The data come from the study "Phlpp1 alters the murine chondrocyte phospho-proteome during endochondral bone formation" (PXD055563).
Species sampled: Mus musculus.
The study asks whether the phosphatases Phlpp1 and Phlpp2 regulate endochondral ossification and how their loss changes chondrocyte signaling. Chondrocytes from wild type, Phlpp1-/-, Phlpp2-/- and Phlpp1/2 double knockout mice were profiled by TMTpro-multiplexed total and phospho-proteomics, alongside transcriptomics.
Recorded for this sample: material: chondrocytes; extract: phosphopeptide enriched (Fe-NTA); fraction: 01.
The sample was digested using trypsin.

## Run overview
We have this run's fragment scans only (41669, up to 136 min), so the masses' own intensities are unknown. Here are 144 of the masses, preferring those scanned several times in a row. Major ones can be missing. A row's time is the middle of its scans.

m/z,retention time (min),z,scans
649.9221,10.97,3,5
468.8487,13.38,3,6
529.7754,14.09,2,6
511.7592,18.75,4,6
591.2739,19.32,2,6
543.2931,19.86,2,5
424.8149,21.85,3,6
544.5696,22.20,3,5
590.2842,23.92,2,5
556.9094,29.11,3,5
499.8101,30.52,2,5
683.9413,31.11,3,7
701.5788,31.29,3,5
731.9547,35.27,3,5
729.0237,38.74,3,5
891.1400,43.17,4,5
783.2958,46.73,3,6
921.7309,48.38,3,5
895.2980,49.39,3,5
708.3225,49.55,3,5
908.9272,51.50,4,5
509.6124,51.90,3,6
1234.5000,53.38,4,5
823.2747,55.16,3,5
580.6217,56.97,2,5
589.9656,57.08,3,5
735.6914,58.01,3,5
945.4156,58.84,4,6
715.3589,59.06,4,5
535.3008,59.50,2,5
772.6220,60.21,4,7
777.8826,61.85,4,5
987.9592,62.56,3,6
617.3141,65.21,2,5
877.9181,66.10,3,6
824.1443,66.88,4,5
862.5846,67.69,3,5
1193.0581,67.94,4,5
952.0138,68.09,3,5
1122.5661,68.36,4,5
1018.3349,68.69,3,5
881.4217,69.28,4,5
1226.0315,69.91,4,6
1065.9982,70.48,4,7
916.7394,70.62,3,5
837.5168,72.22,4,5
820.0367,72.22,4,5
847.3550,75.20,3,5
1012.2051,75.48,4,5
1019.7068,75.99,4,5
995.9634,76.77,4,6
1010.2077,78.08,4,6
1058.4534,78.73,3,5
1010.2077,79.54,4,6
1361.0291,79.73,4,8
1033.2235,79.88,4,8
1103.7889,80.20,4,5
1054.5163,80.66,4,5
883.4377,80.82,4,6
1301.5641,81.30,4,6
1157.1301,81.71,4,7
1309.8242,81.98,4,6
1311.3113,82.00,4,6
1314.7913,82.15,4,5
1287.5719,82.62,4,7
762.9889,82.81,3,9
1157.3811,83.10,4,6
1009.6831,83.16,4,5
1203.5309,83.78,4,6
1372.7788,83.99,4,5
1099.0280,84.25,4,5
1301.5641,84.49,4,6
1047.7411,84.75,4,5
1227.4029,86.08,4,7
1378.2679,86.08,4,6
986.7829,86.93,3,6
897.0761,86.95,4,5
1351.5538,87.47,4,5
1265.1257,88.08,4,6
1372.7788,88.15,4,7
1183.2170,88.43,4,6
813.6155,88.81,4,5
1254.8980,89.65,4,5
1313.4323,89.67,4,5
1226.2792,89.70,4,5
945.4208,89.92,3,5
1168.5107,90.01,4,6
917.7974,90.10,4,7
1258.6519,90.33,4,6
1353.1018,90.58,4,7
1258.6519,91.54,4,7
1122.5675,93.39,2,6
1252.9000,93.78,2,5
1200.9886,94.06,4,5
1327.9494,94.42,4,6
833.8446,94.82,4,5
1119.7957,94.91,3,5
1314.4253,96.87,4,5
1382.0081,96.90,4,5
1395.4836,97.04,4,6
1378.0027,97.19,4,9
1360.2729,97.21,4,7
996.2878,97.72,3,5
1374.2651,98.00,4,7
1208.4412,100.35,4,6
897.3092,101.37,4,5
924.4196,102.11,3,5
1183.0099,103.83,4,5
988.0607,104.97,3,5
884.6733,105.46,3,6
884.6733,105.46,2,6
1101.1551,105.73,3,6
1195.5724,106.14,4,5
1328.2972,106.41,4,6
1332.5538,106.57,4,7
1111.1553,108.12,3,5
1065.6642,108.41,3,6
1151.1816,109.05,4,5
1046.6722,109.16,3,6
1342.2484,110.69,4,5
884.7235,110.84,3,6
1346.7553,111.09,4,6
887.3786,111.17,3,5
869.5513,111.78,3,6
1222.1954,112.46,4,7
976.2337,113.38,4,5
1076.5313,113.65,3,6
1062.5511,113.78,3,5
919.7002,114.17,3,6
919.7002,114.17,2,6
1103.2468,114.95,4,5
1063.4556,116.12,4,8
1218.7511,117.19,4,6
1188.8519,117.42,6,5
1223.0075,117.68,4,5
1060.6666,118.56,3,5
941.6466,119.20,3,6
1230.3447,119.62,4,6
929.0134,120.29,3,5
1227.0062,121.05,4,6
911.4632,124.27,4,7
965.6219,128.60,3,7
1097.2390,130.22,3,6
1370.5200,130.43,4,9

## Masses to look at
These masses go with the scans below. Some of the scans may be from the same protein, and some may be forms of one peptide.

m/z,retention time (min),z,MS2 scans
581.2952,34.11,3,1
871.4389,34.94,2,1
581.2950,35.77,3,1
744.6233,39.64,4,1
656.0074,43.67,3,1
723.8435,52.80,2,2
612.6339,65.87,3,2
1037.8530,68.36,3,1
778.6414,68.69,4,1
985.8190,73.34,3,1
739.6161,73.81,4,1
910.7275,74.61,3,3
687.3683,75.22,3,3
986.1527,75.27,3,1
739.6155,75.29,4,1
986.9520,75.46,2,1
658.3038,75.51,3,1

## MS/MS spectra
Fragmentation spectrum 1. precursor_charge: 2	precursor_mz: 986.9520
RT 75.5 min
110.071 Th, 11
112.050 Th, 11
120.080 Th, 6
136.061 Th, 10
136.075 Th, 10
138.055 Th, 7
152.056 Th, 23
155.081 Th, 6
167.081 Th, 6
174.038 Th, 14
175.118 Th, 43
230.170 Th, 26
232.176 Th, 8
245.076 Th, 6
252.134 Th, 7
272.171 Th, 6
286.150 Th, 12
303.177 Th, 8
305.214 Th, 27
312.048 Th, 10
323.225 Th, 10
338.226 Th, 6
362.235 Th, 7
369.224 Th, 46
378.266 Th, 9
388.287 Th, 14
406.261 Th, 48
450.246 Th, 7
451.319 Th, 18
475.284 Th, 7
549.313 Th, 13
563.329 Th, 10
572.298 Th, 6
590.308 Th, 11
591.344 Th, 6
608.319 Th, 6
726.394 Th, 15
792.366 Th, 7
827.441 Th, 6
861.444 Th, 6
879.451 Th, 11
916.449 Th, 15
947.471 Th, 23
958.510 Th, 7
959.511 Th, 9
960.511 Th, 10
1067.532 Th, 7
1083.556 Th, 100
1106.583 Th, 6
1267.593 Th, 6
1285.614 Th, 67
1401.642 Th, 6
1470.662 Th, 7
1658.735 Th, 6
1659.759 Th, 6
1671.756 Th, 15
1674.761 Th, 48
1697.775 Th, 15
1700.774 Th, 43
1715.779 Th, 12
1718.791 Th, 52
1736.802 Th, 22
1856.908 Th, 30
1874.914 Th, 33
Interpreted peaks: 175.118 [y1 +R]; 303.177 [y2 +Q]; 450.246 [y3 +F]; 563.329 [y4 +L]; 726.394 [y5 +Y]; 827.441 [y6 +T]; 1083.556 [y8 +QQ]; 406.261 [b1 +[+304.2071]-T]; 608.319 [b3 +SD]; 286.150 [y2-NH3]; 1267.593 [y10-H3PO4]; 475.284 [b2-H2O]; 590.308 [b3-H2O]; 792.366 [b5-H3PO4]; 378.266 [a1]; 120.080 [imm. F]; 136.075 [imm. Y]; 305.214 [cleaved tag]
Likeliest peptide: [+304.2071]-TSDS[+79.9663]DQQTYLFQR (60%); [+304.2071]-TS[+79.9663]DSDQQTYLFQR (40%)

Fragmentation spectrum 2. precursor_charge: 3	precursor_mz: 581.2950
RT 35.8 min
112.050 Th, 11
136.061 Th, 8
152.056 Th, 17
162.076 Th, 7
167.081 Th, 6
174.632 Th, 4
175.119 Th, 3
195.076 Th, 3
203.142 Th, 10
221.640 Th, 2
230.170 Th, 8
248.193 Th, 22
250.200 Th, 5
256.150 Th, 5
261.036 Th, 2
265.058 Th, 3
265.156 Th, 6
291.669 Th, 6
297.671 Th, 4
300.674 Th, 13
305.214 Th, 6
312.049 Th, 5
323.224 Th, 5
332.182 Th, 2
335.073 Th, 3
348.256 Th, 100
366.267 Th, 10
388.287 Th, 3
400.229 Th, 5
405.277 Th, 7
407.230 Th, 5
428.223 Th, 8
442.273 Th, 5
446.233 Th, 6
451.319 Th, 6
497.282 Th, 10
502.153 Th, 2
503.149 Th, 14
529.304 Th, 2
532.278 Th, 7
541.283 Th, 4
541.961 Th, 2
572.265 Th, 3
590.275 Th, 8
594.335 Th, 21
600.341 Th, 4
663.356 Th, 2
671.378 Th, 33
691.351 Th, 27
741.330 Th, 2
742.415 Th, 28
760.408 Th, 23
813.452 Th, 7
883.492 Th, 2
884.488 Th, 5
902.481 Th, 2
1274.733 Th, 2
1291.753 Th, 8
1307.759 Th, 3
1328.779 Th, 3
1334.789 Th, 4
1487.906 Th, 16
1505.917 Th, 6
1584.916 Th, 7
Interpreted peaks: 175.119 [y1 +R]; 400.229 [y4 +PAG]; 497.282 [y5 +P]; 594.335 [y6 +P]; 297.671 [y6(2+)]; 442.273 [b1 +[+304.2071]-H]; 221.640 [b1(2+)]; 529.304 [b2 +S]; 265.156 [b2(2+)]; 600.341 [b3 +A]; 300.674 [b3(2+)]; 671.378 [b4 +A]; 742.415 [b5 +A]; 813.452 [b6 +A]; 407.230 [b6(2+)]; 884.488 [b7 +A]; 663.356 [y7-H3PO4]; 332.182 [y7-H3PO4(2+)]; 760.408 [y8-H3PO4]; 902.481 [y10-H3PO4]; 256.150 [b2-H2O(2+)]; 291.669 [b3-H2O(2+)]; 305.214 [cleaved tag]
Likeliest peptide: [+304.2071]-HSAAAAAPS[+79.9663]PPPAGR (99%)

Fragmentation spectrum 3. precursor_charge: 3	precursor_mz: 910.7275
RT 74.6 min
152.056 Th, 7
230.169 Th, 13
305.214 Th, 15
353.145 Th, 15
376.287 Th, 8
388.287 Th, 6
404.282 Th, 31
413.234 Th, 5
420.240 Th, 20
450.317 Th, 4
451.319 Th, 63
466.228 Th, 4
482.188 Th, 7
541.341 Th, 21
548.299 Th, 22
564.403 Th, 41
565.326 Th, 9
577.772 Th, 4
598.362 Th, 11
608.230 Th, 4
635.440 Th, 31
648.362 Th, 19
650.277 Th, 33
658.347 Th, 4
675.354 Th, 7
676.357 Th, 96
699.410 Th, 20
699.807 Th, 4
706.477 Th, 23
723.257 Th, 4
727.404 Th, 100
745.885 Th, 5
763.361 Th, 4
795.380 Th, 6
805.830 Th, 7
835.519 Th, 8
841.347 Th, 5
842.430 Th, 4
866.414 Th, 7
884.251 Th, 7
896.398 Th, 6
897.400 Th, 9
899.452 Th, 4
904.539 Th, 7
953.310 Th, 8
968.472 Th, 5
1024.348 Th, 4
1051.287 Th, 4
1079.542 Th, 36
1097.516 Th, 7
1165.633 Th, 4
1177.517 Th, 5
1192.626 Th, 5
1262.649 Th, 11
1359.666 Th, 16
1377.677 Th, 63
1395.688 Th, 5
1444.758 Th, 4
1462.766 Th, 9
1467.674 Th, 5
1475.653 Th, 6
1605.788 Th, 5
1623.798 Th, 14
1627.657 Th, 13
Interpreted peaks: 451.319 [y1 +K[+304.2071]]; 564.403 [y2 +L]; 635.440 [y3 +A]; 706.477 [y4 +A]; 835.519 [y5 +E]; 420.240 [b1 +[+304.2071]-D]; 548.299 [b2 +Q]; 676.357 [b3 +Q]; 658.347 [b3-H2O]; 842.430 [b5-H3PO4]; 899.452 [b6-H3PO4]; 648.362 [a3]; 305.214 [cleaved tag]
Likeliest peptide: [+304.2071]-DQQPS[+79.9663]GS[+79.9663]EGEDDDAEAALK[+304.2071] (99%)

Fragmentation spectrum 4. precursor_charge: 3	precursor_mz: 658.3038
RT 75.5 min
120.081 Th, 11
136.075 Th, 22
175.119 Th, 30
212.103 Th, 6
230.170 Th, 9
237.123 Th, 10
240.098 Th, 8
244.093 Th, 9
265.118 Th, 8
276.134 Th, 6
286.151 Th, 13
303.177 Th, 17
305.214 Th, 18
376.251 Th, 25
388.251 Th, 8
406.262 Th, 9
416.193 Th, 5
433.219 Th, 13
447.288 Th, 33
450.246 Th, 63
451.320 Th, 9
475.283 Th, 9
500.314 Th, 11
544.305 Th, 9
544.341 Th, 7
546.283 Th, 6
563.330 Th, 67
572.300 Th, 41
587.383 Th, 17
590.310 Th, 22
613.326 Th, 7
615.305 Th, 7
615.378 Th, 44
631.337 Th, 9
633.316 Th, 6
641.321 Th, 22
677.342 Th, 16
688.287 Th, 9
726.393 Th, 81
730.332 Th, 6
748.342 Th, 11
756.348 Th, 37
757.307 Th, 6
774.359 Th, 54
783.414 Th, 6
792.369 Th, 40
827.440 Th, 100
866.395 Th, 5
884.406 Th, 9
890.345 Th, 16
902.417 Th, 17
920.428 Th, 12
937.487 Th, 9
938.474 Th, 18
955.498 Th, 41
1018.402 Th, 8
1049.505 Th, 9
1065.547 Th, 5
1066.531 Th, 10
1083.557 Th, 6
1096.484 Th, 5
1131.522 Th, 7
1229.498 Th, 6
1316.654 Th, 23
Interpreted peaks: 175.119 [y1 +R]; 303.177 [y2 +Q]; 450.246 [y3 +F]; 563.330 [y4 +L]; 726.393 [y5 +Y]; 827.440 [y6 +T]; 955.498 [y7 +Q]; 1083.557 [y8 +Q]; 406.262 [b1 +[+304.2071]-T]; 688.287 [b3 +S[+79.9663]D]; 890.345 [b5 +SD]; 1018.402 [b6 +Q]; 286.151 [y2-NH3]; 433.219 [y3-NH3]; 937.487 [y7-H2O]; 938.474 [y7-NH3]; 1065.547 [y8-H2O]; 1066.531 [y8-NH3]; 475.283 [b2-H3PO4]; 590.310 [b3-H3PO4]; 677.342 [b4-H3PO4]; 757.307 [b4-H2O]; 792.369 [b5-H3PO4]; 920.428 [b6-H3PO4]; 1229.498 [b8-H2O]; 237.123 [int. TY-CO]; 244.093 [int. DQ]; 265.118 [int. TY]; 276.134 [int. FQ]; 120.081 [imm. F]; 136.075 [imm. Y]; 305.214 [cleaved tag]
Likeliest peptide: [+304.2071]-TS[+79.9663]DSDQQTYLFQR (95%); [+304.2071]-T[+79.9663]SDSDQQTYLFQR (5%)

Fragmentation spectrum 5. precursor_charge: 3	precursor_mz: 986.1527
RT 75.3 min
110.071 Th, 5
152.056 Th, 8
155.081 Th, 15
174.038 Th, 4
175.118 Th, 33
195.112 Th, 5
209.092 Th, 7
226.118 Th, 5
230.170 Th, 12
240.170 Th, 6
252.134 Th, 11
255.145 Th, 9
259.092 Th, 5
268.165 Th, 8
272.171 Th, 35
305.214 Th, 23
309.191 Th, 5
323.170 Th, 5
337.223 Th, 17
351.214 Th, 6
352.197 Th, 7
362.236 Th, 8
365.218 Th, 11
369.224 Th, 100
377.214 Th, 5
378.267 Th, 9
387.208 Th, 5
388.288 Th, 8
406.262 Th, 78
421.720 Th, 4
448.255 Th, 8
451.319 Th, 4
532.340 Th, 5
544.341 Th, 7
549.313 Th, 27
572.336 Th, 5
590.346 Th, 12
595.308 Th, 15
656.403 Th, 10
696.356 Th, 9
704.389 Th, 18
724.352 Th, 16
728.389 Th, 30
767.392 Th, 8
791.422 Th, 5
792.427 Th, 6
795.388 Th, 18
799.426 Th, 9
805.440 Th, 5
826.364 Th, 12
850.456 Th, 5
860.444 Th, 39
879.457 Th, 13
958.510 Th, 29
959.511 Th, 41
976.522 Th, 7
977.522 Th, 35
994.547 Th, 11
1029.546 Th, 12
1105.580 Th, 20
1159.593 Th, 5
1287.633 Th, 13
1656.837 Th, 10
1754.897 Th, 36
Interpreted peaks: 175.118 [y1 +R]; 272.171 [y2 +P]; 369.224 [y3 +P]; 406.262 [b1 +[+304.2071]-T]; 590.346 [b3 +PS]; 704.389 [b4 +N]; 791.422 [b5 +S]; 977.522 [b7 +SV]; 1105.580 [b8 +Q]; 255.145 [y2-NH3]; 351.214 [y3-H2O]; 352.197 [y3-NH3]; 549.313 [y5-H3PO4]; 958.510 [y10-H3PO4]; 1029.546 [y11-H3PO4]; 1287.633 [y13-H3PO4]; 572.336 [b3-H2O]; 860.444 [b6-H2O]; 959.511 [b7-H2O]; 378.267 [a1]; 155.081 [int. PG]; 195.112 [int. PP]; 226.118 [int. QP]; 252.134 [int. PPG]; 259.092 [int. EE]; 268.165 [int. PGL]; 323.170 [int. QPP]; 365.218 [int. PPGL]; 595.308 [int. PPGLTE]; 305.214 [cleaved tag]; 792.427 [b5+i]
Likeliest peptide: [+304.2071]-TPSNSSVQPPGLTEEAPGPASPT[+79.9663]PPR with an M+1 precursor (80%); [+304.2071]-TPSNSSVQPPGLTEEAPGPAS[+79.9663]PTPPR with an M+1 precursor (15%)

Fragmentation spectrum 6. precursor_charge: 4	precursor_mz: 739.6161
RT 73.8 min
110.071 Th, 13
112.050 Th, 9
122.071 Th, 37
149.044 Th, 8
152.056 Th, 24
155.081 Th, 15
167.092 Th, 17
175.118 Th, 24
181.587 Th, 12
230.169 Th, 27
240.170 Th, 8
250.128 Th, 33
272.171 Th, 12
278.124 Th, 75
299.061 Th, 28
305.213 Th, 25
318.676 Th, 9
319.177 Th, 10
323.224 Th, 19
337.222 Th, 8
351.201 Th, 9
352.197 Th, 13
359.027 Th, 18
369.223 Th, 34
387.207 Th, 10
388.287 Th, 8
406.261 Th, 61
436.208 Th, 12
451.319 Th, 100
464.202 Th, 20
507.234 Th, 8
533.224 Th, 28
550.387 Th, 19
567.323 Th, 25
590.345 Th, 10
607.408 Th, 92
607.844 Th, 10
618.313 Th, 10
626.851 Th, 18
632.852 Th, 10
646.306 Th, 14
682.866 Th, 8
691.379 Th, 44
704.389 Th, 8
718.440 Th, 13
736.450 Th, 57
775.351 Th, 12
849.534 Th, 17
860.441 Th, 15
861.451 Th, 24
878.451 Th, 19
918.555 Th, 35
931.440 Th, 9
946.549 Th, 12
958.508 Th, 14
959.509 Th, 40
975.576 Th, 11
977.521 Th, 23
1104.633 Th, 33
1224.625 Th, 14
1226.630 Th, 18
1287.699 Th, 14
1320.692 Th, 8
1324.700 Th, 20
Interpreted peaks: 175.118 [y1 +R]; 272.171 [y2 +P]; 369.223 [y3 +P]; 567.323 [y5 +PT]; 406.261 [b1 +[+304.2071]-T]; 590.345 [b3 +PS]; 704.389 [b4 +N]; 878.451 [b6 +SS]; 977.521 [b7 +V]; 352.197 [y3-NH3]; 318.676 [y6-H3PO4(2+)]; 861.451 [y9-H3PO4]; 958.508 [y10-H3PO4]; 860.441 [b6-H2O]; 959.509 [b7-H2O]; 305.213 [cleaved tag]
Likeliest peptide: [+304.2071]-TPSNSSVQPPGLTEEAPGPAS[+79.9663]PTPPR (90%)

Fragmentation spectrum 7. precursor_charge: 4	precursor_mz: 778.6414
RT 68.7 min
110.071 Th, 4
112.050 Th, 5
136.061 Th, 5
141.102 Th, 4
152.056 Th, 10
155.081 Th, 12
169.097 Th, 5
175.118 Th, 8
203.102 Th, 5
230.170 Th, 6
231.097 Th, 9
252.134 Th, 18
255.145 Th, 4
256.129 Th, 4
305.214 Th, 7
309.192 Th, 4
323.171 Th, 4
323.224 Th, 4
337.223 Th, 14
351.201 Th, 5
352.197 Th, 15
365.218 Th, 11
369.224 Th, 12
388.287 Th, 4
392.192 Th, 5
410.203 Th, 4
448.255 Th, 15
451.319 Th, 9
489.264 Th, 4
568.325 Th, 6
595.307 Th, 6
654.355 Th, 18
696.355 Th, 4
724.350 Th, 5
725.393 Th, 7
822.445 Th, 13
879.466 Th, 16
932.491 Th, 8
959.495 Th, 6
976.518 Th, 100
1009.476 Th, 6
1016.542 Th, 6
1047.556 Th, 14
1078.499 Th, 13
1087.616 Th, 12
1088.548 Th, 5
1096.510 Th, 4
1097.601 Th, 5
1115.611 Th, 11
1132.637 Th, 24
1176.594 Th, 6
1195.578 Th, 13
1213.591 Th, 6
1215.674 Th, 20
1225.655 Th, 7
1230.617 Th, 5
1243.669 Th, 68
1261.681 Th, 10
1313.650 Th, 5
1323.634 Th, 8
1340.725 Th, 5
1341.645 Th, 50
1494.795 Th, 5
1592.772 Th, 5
Interpreted peaks: 175.118 [y1 +R]; 369.224 [y3 +PP]; 654.355 [y6 +SPT]; 725.393 [y7 +A]; 822.445 [y8 +P]; 879.466 [y9 +G]; 976.518 [y10 +P]; 1047.556 [y11 +A]; 1176.594 [y12 +E]; 1213.591 [b8]; 1341.645 [b9 +Q]; 1592.772 [b12 +PPG]; 255.145 [y2-NH3]; 352.197 [y3-NH3]; 959.495 [y10-NH3]; 1009.476 [b6-H2O]; 1016.542 [b7-H3PO4]; 1096.510 [b7-H2O]; 1115.611 [b8-H3PO4]; 1195.578 [b8-H2O]; 1243.669 [b9-H3PO4]; 1323.634 [b9-H2O]; 1340.725 [b10-H3PO4]; 1494.795 [b12-H3PO4]; 1313.650 [a9]; 141.102 [int. AP-CO]; 155.081 [int. PG]; 169.097 [int. AP]; 203.102 [int. TE-CO]; 231.097 [int. TE]; 252.134 [int. PPG]; 256.129 [int. PAS]; 323.171 [int. QPP]; 365.218 [int. PPGL]; 410.203 [int. PGPAS]; 595.307 [int. PPGLTE]; 305.214 [cleaved tag]
Likeliest peptide: [+304.2071]-RT[+79.9663]PSNSSVQPPGLTEEAPGPASPTPPR (45%); [+304.2071]-RTPS[+79.9663]NSSVQPPGLTEEAPGPASPTPPR (40%); [+304.2071]-RTPSNS[+79.9663]SVQPPGLTEEAPGPASPTPPR (10%)

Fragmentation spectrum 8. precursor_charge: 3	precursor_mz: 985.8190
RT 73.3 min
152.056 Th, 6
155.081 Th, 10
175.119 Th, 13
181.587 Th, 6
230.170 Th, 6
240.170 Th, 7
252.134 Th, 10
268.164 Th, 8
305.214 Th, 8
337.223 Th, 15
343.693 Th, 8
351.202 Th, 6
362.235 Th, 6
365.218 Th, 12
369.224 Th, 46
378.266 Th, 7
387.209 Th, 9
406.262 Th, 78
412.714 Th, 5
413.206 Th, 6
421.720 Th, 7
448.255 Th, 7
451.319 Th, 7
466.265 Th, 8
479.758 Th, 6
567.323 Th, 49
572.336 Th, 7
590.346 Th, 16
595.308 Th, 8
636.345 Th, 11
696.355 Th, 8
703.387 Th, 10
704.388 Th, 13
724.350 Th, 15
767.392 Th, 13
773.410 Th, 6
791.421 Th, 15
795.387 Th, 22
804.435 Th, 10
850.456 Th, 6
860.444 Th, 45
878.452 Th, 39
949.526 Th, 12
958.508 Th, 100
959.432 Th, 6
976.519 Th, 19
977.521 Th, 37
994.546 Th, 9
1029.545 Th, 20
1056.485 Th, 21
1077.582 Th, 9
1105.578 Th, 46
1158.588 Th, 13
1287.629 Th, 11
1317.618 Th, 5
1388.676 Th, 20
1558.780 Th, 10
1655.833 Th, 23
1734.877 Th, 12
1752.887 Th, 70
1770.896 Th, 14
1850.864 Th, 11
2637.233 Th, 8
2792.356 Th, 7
The same neutral mass as scan 6, in a different charge state and at about the same time. Recurring here: scan 6's b1, b3, b4, b6, b7, y1, y3 and y5.
Interpreted peaks: 175.119 [y1 +R]; 369.224 [y3 +PP]; 567.323 [y5 +PT]; 959.432 [y9]; 1056.485 [y10 +P]; 1850.864 [y18]; 406.262 [b1 +[+304.2071]-T]; 590.346 [b3 +PS]; 704.388 [b4 +N]; 791.421 [b5 +S]; 878.452 [b6 +S]; 977.521 [b7 +V]; 1105.578 [b8 +Q]; 636.345 [y6-H3PO4]; 804.435 [y8-H3PO4]; 958.508 [y10-H3PO4]; 479.758 [y10-H3PO4(2+)]; 1029.545 [y11-H3PO4]; 1158.588 [y12-H3PO4]; 1287.629 [y13-H3PO4]; 1388.676 [y14-H3PO4]; 1558.780 [y16-H3PO4]; 1655.833 [y17-H3PO4]; 1752.887 [y18-H3PO4]; 572.336 [b3-H2O]; 773.410 [b5-H2O]; 860.444 [b6-H2O]; 378.266 [a1]; 850.456 [a6]; 949.526 [a7]; 1077.582 [a8]; 155.081 [int. PG]; 252.134 [int. PPG]; 268.164 [int. PGL]; 365.218 [int. PPGL]; 466.265 [int. PPGLT]; 595.308 [int. PPGLTE]; 305.214 [cleaved tag]
Likeliest peptide: [+304.2071]-TPSNSSVQPPGLTEEAPGPAS[+79.9663]PTPPR (98%)

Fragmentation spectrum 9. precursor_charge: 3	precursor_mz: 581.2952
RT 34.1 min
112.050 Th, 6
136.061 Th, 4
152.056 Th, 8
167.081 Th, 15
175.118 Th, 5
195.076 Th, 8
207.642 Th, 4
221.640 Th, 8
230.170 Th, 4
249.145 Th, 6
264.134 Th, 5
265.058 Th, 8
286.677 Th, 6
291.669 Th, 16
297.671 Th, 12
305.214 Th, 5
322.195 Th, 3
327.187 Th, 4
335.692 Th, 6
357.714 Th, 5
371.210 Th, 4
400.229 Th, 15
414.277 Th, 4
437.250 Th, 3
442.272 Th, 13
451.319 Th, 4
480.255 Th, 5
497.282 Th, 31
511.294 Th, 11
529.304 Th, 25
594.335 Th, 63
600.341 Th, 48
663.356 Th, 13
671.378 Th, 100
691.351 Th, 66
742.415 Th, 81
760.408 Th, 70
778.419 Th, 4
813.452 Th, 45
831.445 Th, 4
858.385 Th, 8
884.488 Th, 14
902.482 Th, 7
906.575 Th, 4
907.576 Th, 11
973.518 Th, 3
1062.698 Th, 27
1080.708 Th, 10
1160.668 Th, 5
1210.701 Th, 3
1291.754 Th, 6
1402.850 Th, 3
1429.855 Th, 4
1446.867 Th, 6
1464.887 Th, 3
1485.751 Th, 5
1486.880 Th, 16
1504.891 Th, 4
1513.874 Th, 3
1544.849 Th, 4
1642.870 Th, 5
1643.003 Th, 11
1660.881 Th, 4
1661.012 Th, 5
Same precursor as scan 2, but 2 min earlier. Shared peaks include that scan's b5, b6, b7, y1, y4, y5, y6 and y6(2+).
Interpreted peaks: 175.118 [y1 +R]; 400.229 [y4 +PAG]; 497.282 [y5 +P]; 249.145 [y5(2+)]; 594.335 [y6 +P]; 297.671 [y6(2+)]; 858.385 [y8 +PS[+79.9663]]; 442.272 [b1 +[+304.2071]-H]; 221.640 [b1(2+)]; 529.304 [b2 +S]; 600.341 [b3 +A]; 671.378 [b4 +A]; 742.415 [b5 +A]; 813.452 [b6 +A]; 884.488 [b7 +A]; 480.255 [y5-NH3]; 663.356 [y7-H3PO4]; 760.408 [y8-H3PO4]; 831.445 [y9-H3PO4]; 902.482 [y10-H3PO4]; 973.518 [y11-H3PO4]; 511.294 [b2-H2O]; 291.669 [b3-H2O(2+)]; 327.187 [b4-H2O(2+)]; 414.277 [a1]; 265.058 [int. PS[+79.9663]]; 305.214 [cleaved tag]
Likeliest peptide: [+304.2071]-HSAAAAAPS[+79.9663]PPPAGR (99%)

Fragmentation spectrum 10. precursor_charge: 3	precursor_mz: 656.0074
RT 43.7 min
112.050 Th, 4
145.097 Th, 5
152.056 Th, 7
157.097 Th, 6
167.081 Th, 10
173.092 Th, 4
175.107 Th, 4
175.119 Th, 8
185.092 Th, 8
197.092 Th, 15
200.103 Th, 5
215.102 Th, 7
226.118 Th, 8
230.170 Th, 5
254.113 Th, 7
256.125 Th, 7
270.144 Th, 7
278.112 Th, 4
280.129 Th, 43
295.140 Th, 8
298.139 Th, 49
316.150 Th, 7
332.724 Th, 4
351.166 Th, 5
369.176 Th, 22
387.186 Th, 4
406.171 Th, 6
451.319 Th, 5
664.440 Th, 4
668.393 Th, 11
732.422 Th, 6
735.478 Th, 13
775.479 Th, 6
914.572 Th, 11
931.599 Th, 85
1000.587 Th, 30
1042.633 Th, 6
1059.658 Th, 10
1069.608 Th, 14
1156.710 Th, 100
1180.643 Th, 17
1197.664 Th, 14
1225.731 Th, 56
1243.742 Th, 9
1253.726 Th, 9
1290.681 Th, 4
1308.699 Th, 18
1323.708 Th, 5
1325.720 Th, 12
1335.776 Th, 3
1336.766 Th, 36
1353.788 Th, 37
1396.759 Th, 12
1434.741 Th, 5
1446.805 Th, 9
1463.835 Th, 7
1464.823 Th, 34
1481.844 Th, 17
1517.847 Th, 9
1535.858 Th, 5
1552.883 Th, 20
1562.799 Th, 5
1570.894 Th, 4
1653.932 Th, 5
Interpreted peaks: 175.119 [y1 +R]; 664.440 [y3 +GK[+304.2071]]; 332.724 [y3(2+)]; 735.478 [y4 +A]; 931.599 [y6 +PV]; 1059.658 [y7 +Q]; 1156.710 [y8 +P]; 1323.708 [y9 +S[+79.9663]]; 215.102 [b2 +[+42.0106]-AT]; 316.150 [b3 +T]; 387.186 [b4 +A]; 914.572 [y6-NH3]; 1042.633 [y7-NH3]; 1225.731 [y9-H3PO4]; 1353.788 [y10-H3PO4]; 1434.741 [y10-NH3]; 1481.844 [y11-H3PO4]; 1562.799 [y11-NH3]; 1552.883 [y12-H3PO4]; 1653.932 [y13-H3PO4]; 197.092 [b2-H2O]; 298.139 [b3-H2O]; 369.176 [b4-H2O]; 145.097 [int. TA-CO]; 173.092 [int. TA]; 200.103 [int. AQ]; 226.118 [int. PQ]
Likeliest peptide: [+42.0106]-ATTAQQS[+79.9663]PQPVAGK[+304.2071]R (99%)

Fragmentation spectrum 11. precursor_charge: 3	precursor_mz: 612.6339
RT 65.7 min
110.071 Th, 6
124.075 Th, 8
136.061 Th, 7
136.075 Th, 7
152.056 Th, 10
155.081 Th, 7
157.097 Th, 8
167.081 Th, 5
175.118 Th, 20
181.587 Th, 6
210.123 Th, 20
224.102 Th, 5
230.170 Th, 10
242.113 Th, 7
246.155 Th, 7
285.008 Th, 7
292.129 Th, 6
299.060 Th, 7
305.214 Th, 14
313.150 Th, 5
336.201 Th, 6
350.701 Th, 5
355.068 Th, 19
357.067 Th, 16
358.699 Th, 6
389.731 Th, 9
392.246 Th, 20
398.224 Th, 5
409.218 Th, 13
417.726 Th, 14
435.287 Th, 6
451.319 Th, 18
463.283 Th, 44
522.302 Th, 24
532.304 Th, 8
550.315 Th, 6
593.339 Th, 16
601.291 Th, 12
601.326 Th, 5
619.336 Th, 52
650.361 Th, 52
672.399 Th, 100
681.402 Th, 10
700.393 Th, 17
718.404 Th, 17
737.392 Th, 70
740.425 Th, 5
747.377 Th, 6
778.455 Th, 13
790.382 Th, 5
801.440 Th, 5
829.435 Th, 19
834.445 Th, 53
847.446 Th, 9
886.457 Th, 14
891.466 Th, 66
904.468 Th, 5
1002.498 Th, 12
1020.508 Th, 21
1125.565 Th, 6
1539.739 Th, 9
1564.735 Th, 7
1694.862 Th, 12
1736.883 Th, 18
Interpreted peaks: 175.118 [y1 +R]; 246.155 [y2 +A]; 409.218 [y3 +Y]; 522.302 [y4 +L]; 593.339 [y5 +A]; 650.361 [y6 +G]; 737.392 [y7 +S]; 834.445 [y8 +P]; 417.726 [y8(2+)]; 891.466 [y9 +G]; 1020.508 [y10 +E]; 392.246 [b1 +[+304.2071]-S]; 463.283 [b2 +A]; 550.315 [b3 +S]; 1002.498 [y10-H2O]; 532.304 [b3-H2O]; 619.336 [b4-H3PO4]; 718.404 [b5-H3PO4]; 847.446 [b6-H3PO4]; 904.468 [b7-H3PO4]; 435.287 [a2]; 155.081 [int. GP]; 224.102 [int. GPS-H2O]; 242.113 [int. GPS]; 313.150 [int. PSGA]; 136.075 [imm. Y]; 305.214 [cleaved tag]
Likeliest peptide: [+304.2071]-SASS[+79.9663]VEGPSGALYAR (95%)

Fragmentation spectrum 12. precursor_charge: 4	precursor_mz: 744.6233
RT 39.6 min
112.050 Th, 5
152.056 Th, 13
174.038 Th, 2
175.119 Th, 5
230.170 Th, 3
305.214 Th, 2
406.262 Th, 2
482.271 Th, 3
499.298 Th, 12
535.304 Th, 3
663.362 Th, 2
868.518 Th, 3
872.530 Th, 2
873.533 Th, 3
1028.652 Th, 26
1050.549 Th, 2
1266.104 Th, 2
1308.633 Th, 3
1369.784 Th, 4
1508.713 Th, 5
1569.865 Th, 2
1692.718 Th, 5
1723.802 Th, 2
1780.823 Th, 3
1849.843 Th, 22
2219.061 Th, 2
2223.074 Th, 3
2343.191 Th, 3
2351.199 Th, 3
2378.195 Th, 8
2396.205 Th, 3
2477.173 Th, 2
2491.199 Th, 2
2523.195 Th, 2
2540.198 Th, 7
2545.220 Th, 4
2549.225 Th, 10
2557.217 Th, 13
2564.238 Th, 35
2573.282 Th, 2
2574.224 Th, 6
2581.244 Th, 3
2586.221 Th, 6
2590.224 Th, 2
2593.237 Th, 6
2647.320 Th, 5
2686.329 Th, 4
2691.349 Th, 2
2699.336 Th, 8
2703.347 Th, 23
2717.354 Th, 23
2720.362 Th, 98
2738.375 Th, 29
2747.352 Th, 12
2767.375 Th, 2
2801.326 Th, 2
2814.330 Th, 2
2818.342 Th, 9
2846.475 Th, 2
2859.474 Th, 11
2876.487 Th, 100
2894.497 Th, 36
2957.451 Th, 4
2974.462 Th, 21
Interpreted peaks: 175.119 [y1 +R]; 499.298 [y4 +PLN]; 1028.652 [y6 +PK[+304.2071]]; 406.262 [b1 +[+304.2071]-T]; 535.304 [b2 +E]; 663.362 [b3 +Q]; 1050.549 [b7]; 1308.633 [b9 +EE]; 1508.713 [b11 +AE]; 1723.802 [b13 +SQ]; 1780.823 [b14 +G]; 2477.173 [b17 +S[+79.9663]PK[+304.2071]]; 2574.224 [b18 +P]; 482.271 [y4-NH3]; 1369.784 [y10-H3PO4]; 1569.865 [y12-H3PO4]; 2343.191 [y19-H3PO4]; 1849.843 [b15-H3PO4]; 2557.217 [b18-NH3]; 305.214 [cleaved tag]
Likeliest peptide: [+304.2071]-TEQSSGREEAESQGS[+79.9663]PK[+304.2071]PLNR (98%)

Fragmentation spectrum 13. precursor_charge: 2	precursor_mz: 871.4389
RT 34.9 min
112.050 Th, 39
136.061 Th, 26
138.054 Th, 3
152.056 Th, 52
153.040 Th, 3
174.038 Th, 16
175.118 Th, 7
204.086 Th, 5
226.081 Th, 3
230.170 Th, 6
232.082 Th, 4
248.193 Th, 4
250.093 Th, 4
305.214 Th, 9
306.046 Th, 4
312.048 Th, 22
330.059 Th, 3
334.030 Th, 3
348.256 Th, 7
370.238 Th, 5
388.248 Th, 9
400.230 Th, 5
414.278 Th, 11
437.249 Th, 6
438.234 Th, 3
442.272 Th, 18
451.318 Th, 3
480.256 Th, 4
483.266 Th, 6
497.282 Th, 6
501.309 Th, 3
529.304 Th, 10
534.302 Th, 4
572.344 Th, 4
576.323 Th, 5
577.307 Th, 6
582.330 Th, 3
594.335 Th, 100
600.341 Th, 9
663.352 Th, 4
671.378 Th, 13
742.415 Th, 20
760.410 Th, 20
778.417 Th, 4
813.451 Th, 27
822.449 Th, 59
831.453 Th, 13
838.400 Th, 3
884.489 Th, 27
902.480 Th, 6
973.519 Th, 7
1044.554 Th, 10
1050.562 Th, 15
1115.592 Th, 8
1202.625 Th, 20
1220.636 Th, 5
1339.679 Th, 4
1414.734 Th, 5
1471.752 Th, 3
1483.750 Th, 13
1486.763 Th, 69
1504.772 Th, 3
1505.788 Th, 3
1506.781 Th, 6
Same neutral mass as scan 2, at another charge. Shared peaks include that scan's b4, b5, b6, b7, y1, y4, y5 and y6.
Interpreted peaks: 175.118 [y1 +R]; 400.230 [y4 +PAG]; 497.282 [y5 +P]; 594.335 [y6 +P]; 442.272 [b1 +[+304.2071]-H]; 529.304 [b2 +S]; 600.341 [b3 +A]; 671.378 [b4 +A]; 742.415 [b5 +A]; 813.451 [b6 +A]; 884.489 [b7 +A]; 480.256 [y5-NH3]; 577.307 [y6-NH3]; 663.352 [y7-H3PO4]; 760.410 [y8-H3PO4]; 831.453 [y9-H3PO4]; 902.480 [y10-H3PO4]; 973.519 [y11-H3PO4]; 1044.554 [y12-H3PO4]; 1115.592 [y13-H3PO4]; 1202.625 [y14-H3PO4]; 582.330 [b3-H2O]; 1050.562 [b9-H3PO4]; 414.278 [a1]; 501.309 [a2]; 572.344 [a3]; 822.449 [precursor-H3PO4(2+)]; 305.214 [cleaved tag]
Likeliest peptide: [+304.2071]-HSAAAAAPS[+79.9663]PPPAGR (99%)

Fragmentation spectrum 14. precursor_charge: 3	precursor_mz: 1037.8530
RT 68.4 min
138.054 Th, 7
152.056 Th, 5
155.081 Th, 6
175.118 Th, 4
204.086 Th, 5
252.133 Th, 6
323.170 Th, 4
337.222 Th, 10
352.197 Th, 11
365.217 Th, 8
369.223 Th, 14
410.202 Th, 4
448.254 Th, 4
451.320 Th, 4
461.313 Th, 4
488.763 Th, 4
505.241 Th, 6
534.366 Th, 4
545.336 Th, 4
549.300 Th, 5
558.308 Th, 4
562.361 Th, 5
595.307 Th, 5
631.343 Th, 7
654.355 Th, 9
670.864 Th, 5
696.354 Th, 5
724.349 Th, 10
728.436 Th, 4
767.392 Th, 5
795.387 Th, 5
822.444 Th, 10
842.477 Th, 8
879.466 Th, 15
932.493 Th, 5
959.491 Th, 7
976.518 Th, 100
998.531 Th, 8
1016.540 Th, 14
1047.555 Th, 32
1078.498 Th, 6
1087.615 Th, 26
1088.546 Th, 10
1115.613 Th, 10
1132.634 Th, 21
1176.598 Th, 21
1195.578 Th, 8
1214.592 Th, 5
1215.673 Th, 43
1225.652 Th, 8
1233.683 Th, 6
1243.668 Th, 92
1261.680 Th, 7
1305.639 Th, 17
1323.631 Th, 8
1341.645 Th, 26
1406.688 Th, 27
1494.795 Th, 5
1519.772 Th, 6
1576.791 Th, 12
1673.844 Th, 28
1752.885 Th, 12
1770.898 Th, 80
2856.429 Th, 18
Compared with scan 6, the neutral mass is about 156.10 Da heavier. Recurring here: that scan's y1 and y3. Moved by the same mass: scan 6's b1 to 562.361 (b2 here).
Interpreted peaks: 175.118 [y1 +R]; 369.223 [y3 +PP]; 654.355 [y6 +SPT]; 822.444 [y8 +PA]; 879.466 [y9 +G]; 976.518 [y10 +P]; 488.763 [y10(2+)]; 1047.555 [y11 +A]; 1176.598 [y12 +E]; 1305.639 [y13 +E]; 1406.688 [y14 +T]; 1519.772 [y15 +L]; 1576.791 [y16 +G]; 1673.844 [y17 +P]; 1770.898 [y18 +P]; 461.313 [b1 +[+304.2071]-R]; 562.361 [b2 +T]; 1341.645 [b9]; 352.197 [y3-NH3]; 959.491 [y10-NH3]; 1752.885 [y18-H2O]; 545.336 [b2-NH3]; 728.436 [b4-H3PO4]; 842.477 [b5-H3PO4]; 505.241 [b6-H2O(2+)]; 1016.540 [b7-H3PO4]; 1115.613 [b8-H3PO4]; 1195.578 [b8-H2O]; 558.308 [b8-H3PO4(2+)]; 1243.668 [b9-H3PO4]; 1323.631 [b9-H2O]; 670.864 [b10-H3PO4(2+)]; 1494.795 [b12-H3PO4]; 534.366 [a2]; 155.081 [int. PG]; 252.133 [int. PPG]; 323.170 [int. QPP]; 365.217 [int. PPGL]; 410.202 [int. PGPAS]; 595.307 [int. PPGLTE]
Likeliest peptide: [+304.2071]-RTPS[+79.9663]NSSVQPPGLTEEAPGPASPTPPR (60%); [+304.2071]-RTPSNS[+79.9663]SVQPPGLTEEAPGPASPTPPR (25%); [+304.2071]-RTPSNSS[+79.9663]VQPPGLTEEAPGPASPTPPR (15%)

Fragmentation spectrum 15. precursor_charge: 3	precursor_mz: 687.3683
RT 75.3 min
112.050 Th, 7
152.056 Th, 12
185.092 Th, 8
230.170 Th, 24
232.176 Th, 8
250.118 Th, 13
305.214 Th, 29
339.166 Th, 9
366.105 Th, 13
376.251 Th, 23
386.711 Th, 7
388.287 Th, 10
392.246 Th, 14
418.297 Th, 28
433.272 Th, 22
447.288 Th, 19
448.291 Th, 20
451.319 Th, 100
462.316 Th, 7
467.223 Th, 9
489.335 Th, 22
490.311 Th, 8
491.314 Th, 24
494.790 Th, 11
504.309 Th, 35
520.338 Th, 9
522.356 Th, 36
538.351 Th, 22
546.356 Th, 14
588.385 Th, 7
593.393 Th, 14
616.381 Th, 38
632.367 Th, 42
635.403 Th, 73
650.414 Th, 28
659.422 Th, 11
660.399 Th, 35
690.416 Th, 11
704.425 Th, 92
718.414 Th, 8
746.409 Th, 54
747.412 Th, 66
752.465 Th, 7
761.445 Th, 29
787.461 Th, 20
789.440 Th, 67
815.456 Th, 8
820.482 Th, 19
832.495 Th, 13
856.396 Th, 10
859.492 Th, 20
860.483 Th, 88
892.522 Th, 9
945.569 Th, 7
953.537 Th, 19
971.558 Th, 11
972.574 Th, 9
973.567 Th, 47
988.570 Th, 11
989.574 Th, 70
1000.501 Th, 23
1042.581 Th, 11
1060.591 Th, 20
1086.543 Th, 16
Interpreted peaks: 451.319 [y1 +K[+304.2071]]; 538.351 [y2 +S]; 635.403 [y3 +P]; 1000.501 [y6 +PTS[+79.9663]]; 418.297 [b1 +[+304.2071]-L]; 489.335 [b2 +A]; 546.356 [b3 +G]; 660.399 [b4 +N]; 789.440 [b5 +E]; 860.483 [b6 +A]; 973.567 [b7 +L]; 1060.591 [b8 +S]; 520.338 [y2-H2O]; 704.425 [y4-H3PO4]; 1042.581 [b8-H2O]; 761.445 [a5]; 945.569 [a7]; 185.092 [int. SP]; 366.105 [int. PTS[+79.9663]]; 305.214 [cleaved tag]
Likeliest peptide: [+304.2071]-LAGNEALSPTS[+79.9663]PSK[+304.2071] (98%)

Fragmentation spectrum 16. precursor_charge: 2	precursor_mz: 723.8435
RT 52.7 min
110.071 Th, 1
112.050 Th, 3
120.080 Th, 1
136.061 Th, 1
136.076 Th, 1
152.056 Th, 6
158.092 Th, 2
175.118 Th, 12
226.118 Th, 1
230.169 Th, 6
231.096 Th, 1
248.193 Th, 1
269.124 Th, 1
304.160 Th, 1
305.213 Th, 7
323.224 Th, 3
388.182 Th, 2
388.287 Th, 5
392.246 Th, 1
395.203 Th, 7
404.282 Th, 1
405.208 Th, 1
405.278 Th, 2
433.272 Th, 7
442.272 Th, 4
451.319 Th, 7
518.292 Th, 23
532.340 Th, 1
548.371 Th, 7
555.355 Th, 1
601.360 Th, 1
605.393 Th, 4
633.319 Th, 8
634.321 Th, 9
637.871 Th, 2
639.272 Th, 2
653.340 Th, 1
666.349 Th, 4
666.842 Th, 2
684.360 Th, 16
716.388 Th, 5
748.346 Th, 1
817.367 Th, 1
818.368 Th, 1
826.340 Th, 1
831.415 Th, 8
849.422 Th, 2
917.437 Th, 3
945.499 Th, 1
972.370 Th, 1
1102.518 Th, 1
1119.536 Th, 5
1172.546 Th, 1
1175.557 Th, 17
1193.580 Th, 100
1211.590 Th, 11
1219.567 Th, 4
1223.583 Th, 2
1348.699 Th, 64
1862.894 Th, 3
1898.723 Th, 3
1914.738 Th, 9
Interpreted peaks: 175.118 [y1 +R]; 304.160 [y2 +E]; 405.208 [y3 +T]; 518.292 [y4 +L]; 633.319 [y5 +D]; 748.346 [y6 +D]; 433.272 [b1 +[+304.2071]-Q]; 532.340 [b2 +V]; 158.092 [y1-NH3]; 388.182 [y3-NH3]; 817.367 [y7-H3PO4]; 601.360 [b3-H3PO4]; 716.388 [b4-H3PO4]; 831.415 [b5-H3PO4]; 405.278 [a1]; 305.213 [cleaved tag]
Likeliest peptide: [+304.2071]-QVS[+79.9663]DDLTER (99%)

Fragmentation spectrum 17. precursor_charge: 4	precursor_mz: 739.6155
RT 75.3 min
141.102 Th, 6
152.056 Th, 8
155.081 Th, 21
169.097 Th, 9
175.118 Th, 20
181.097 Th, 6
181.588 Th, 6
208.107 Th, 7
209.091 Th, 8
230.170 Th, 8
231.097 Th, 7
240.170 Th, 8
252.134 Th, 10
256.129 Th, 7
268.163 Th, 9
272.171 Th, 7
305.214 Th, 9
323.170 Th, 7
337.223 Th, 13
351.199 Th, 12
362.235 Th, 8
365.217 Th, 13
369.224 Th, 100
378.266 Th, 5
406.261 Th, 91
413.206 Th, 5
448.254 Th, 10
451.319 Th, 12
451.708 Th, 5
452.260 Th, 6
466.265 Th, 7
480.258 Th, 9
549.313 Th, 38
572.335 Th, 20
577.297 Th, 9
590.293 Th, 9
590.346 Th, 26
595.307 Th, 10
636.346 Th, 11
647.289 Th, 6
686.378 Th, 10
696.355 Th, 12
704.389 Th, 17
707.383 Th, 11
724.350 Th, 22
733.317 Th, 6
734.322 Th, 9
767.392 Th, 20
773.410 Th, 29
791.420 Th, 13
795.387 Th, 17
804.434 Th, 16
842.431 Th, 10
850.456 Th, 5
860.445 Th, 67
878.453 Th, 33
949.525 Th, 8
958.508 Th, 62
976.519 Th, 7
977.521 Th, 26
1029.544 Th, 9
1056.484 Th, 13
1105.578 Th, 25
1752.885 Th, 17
The same neutral mass as scan 8, in a different charge state, but 2 min later. A modification may sit on another residue here, which would move the fragments between the two sites. Recurring here: scan 8's b4, b5, b6, b7, b8, y1, y3 and y10.
Interpreted peaks: 175.118 [y1 +R]; 272.171 [y2 +P]; 369.224 [y3 +P]; 647.289 [y5 +PT[+79.9663]]; 734.322 [y6 +S]; 451.708 [y8(2+) +PA]; 1056.484 [y10 +PG]; 406.261 [b1 +[+304.2071]-T]; 590.346 [b3 +PS]; 704.389 [b4 +N]; 791.420 [b5 +S]; 878.453 [b6 +S]; 977.521 [b7 +V]; 1105.578 [b8 +Q]; 452.260 [y4-H3PO4]; 549.313 [y5-H3PO4]; 636.346 [y6-H3PO4]; 707.383 [y7-H3PO4]; 804.434 [y8-H3PO4]; 958.508 [y10-H3PO4]; 1029.544 [y11-H3PO4]; 1752.885 [y18-H3PO4]; 572.335 [b3-H2O]; 686.378 [b4-H2O]; 773.410 [b5-H2O]; 860.445 [b6-H2O]; 378.266 [a1]; 850.456 [a6]; 949.525 [a7]; 141.102 [int. AP-CO]; 155.081 [int. PG]; 169.097 [int. AP]; 231.097 [int. TE]; 252.134 [int. PPG]; 256.129 [int. PAS]; 268.163 [int. PGL]; 323.170 [int. QPP]; 365.217 [int. PPGL]; 466.265 [int. PPGLT]; 595.307 [int. PPGLTE]; 305.214 [cleaved tag]
Likeliest peptide: [+304.2071]-TPSNSSVQPPGLTEEAPGPASPT[+79.9663]PPR (99%)

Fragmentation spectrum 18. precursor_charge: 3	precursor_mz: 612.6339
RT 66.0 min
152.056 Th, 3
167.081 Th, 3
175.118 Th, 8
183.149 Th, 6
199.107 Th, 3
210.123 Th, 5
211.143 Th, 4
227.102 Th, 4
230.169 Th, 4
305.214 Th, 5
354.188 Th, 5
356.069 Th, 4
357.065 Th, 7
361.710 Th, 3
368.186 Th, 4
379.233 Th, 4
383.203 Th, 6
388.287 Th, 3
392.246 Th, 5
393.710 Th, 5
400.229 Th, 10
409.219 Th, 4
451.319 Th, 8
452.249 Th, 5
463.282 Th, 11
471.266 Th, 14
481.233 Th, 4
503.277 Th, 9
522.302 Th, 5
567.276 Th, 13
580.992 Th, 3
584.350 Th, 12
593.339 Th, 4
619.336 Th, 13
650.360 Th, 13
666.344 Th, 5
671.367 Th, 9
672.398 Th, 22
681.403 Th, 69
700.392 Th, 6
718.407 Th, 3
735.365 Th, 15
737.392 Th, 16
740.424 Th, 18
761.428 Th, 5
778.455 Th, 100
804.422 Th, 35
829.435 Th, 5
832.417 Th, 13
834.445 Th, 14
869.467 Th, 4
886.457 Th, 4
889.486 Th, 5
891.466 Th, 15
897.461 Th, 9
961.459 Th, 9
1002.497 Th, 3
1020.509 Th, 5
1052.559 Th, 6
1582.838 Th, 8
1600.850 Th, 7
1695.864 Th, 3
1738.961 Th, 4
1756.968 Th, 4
The same precursor as scan 11 and at about the same time. A modification may sit on another residue here, which would move the fragments between the two sites. The peaks in common include scan 11's y3, y4, y5, y6, y7, y8, y9 and y10.
Interpreted peaks: 175.118 [y1 +R]; 409.219 [y3 +YA]; 522.302 [y4 +L]; 593.339 [y5 +A]; 650.360 [y6 +G]; 737.392 [y7 +S]; 834.445 [y8 +P]; 891.466 [y9 +G]; 1020.509 [y10 +E]; 392.246 [b1 +[+304.2071]-S]; 463.282 [b2 +A]; 1002.497 [y10-H2O]; 619.336 [b4-H3PO4]; 718.407 [b5-H3PO4]; 305.214 [cleaved tag]
Likeliest peptide: [+304.2071]-SAS[+79.9663]SVEGPSGALYAR (50%); [+304.2071]-SASS[+79.9663]VEGPSGALYAR (45%)

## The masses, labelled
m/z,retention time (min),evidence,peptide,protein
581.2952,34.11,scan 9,[+304.2071]-HSAAAAAPS[+79.9663]PPPAGR,Scarf2
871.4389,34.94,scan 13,[+304.2071]-HSAAAAAPS[+79.9663]PPPAGR,Scarf2
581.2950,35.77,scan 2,[+304.2071]-HSAAAAAPS[+79.9663]PPPAGR,Scarf2
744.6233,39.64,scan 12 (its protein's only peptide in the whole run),[+304.2071]-TEQSSGREEAESQGS[+79.9663]PK[+304.2071]PLNR,Kdm7a (rests on one peptide)
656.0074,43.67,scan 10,[+42.0106]-ATTAQQS[+79.9663]PQPVAGK[+304.2071]R,Thumpd1
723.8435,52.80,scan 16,[+304.2071]-QVS[+79.9663]DDLTER,Phb1
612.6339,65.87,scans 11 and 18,[+304.2071]-SASS[+79.9663]VEGPSGALYAR,Scarf2
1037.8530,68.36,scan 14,[+304.2071]-RTPS[+79.9663]NSSVQPPGLTEEAPGPASPTPPR (site uncertain),Scarf2
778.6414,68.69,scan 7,[+304.2071]-RT[+79.9663]PSNSSVQPPGLTEEAPGPASPTPPR (site uncertain),Scarf2
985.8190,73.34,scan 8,[+304.2071]-TPSNSSVQPPGLTEEAPGPAS[+79.9663]PTPPR,Scarf2
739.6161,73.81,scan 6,[+304.2071]-TPSNSSVQPPGLTEEAPGPAS[+79.9663]PTPPR,Scarf2
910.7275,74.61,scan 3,[+304.2071]-DQQPS[+79.9663]GS[+79.9663]EGEDDDAEAALK[+304.2071],Thumpd1
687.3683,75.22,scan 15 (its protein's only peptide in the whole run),[+304.2071]-LAGNEALSPTS[+79.9663]PSK[+304.2071],Proser2 (rests on one peptide)
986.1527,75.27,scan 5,[+304.2071]-TPSNSSVQPPGLTEEAPGPASPT[+79.9663]PPR with an M+1 precursor (site uncertain),Scarf2
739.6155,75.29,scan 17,[+304.2071]-TPSNSSVQPPGLTEEAPGPASPT[+79.9663]PPR,Scarf2
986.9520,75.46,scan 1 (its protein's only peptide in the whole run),[+304.2071]-TSDS[+79.9663]DQQTYLFQR (site uncertain),Optn (rests on one peptide)
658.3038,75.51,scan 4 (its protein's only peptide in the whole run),[+304.2071]-TS[+79.9663]DSDQQTYLFQR (site uncertain),Optn (rests on one peptide)

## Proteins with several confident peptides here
- Scans 2, 5, 6, 7, 8, 9, 11, 13, 14, 17 and 18: 4 peptides of Scavenger receptor class F member 2 (Scarf2, P59222). These scans cover residues 603-617, 664-678 and 689-715 of its 833 residues.
- Scans 3 and 10: 2 peptides of THUMP domain-containing protein 1 (Thumpd1, Q99J36). These scans cover residues 2-16 and 82-100 of its 350 residues.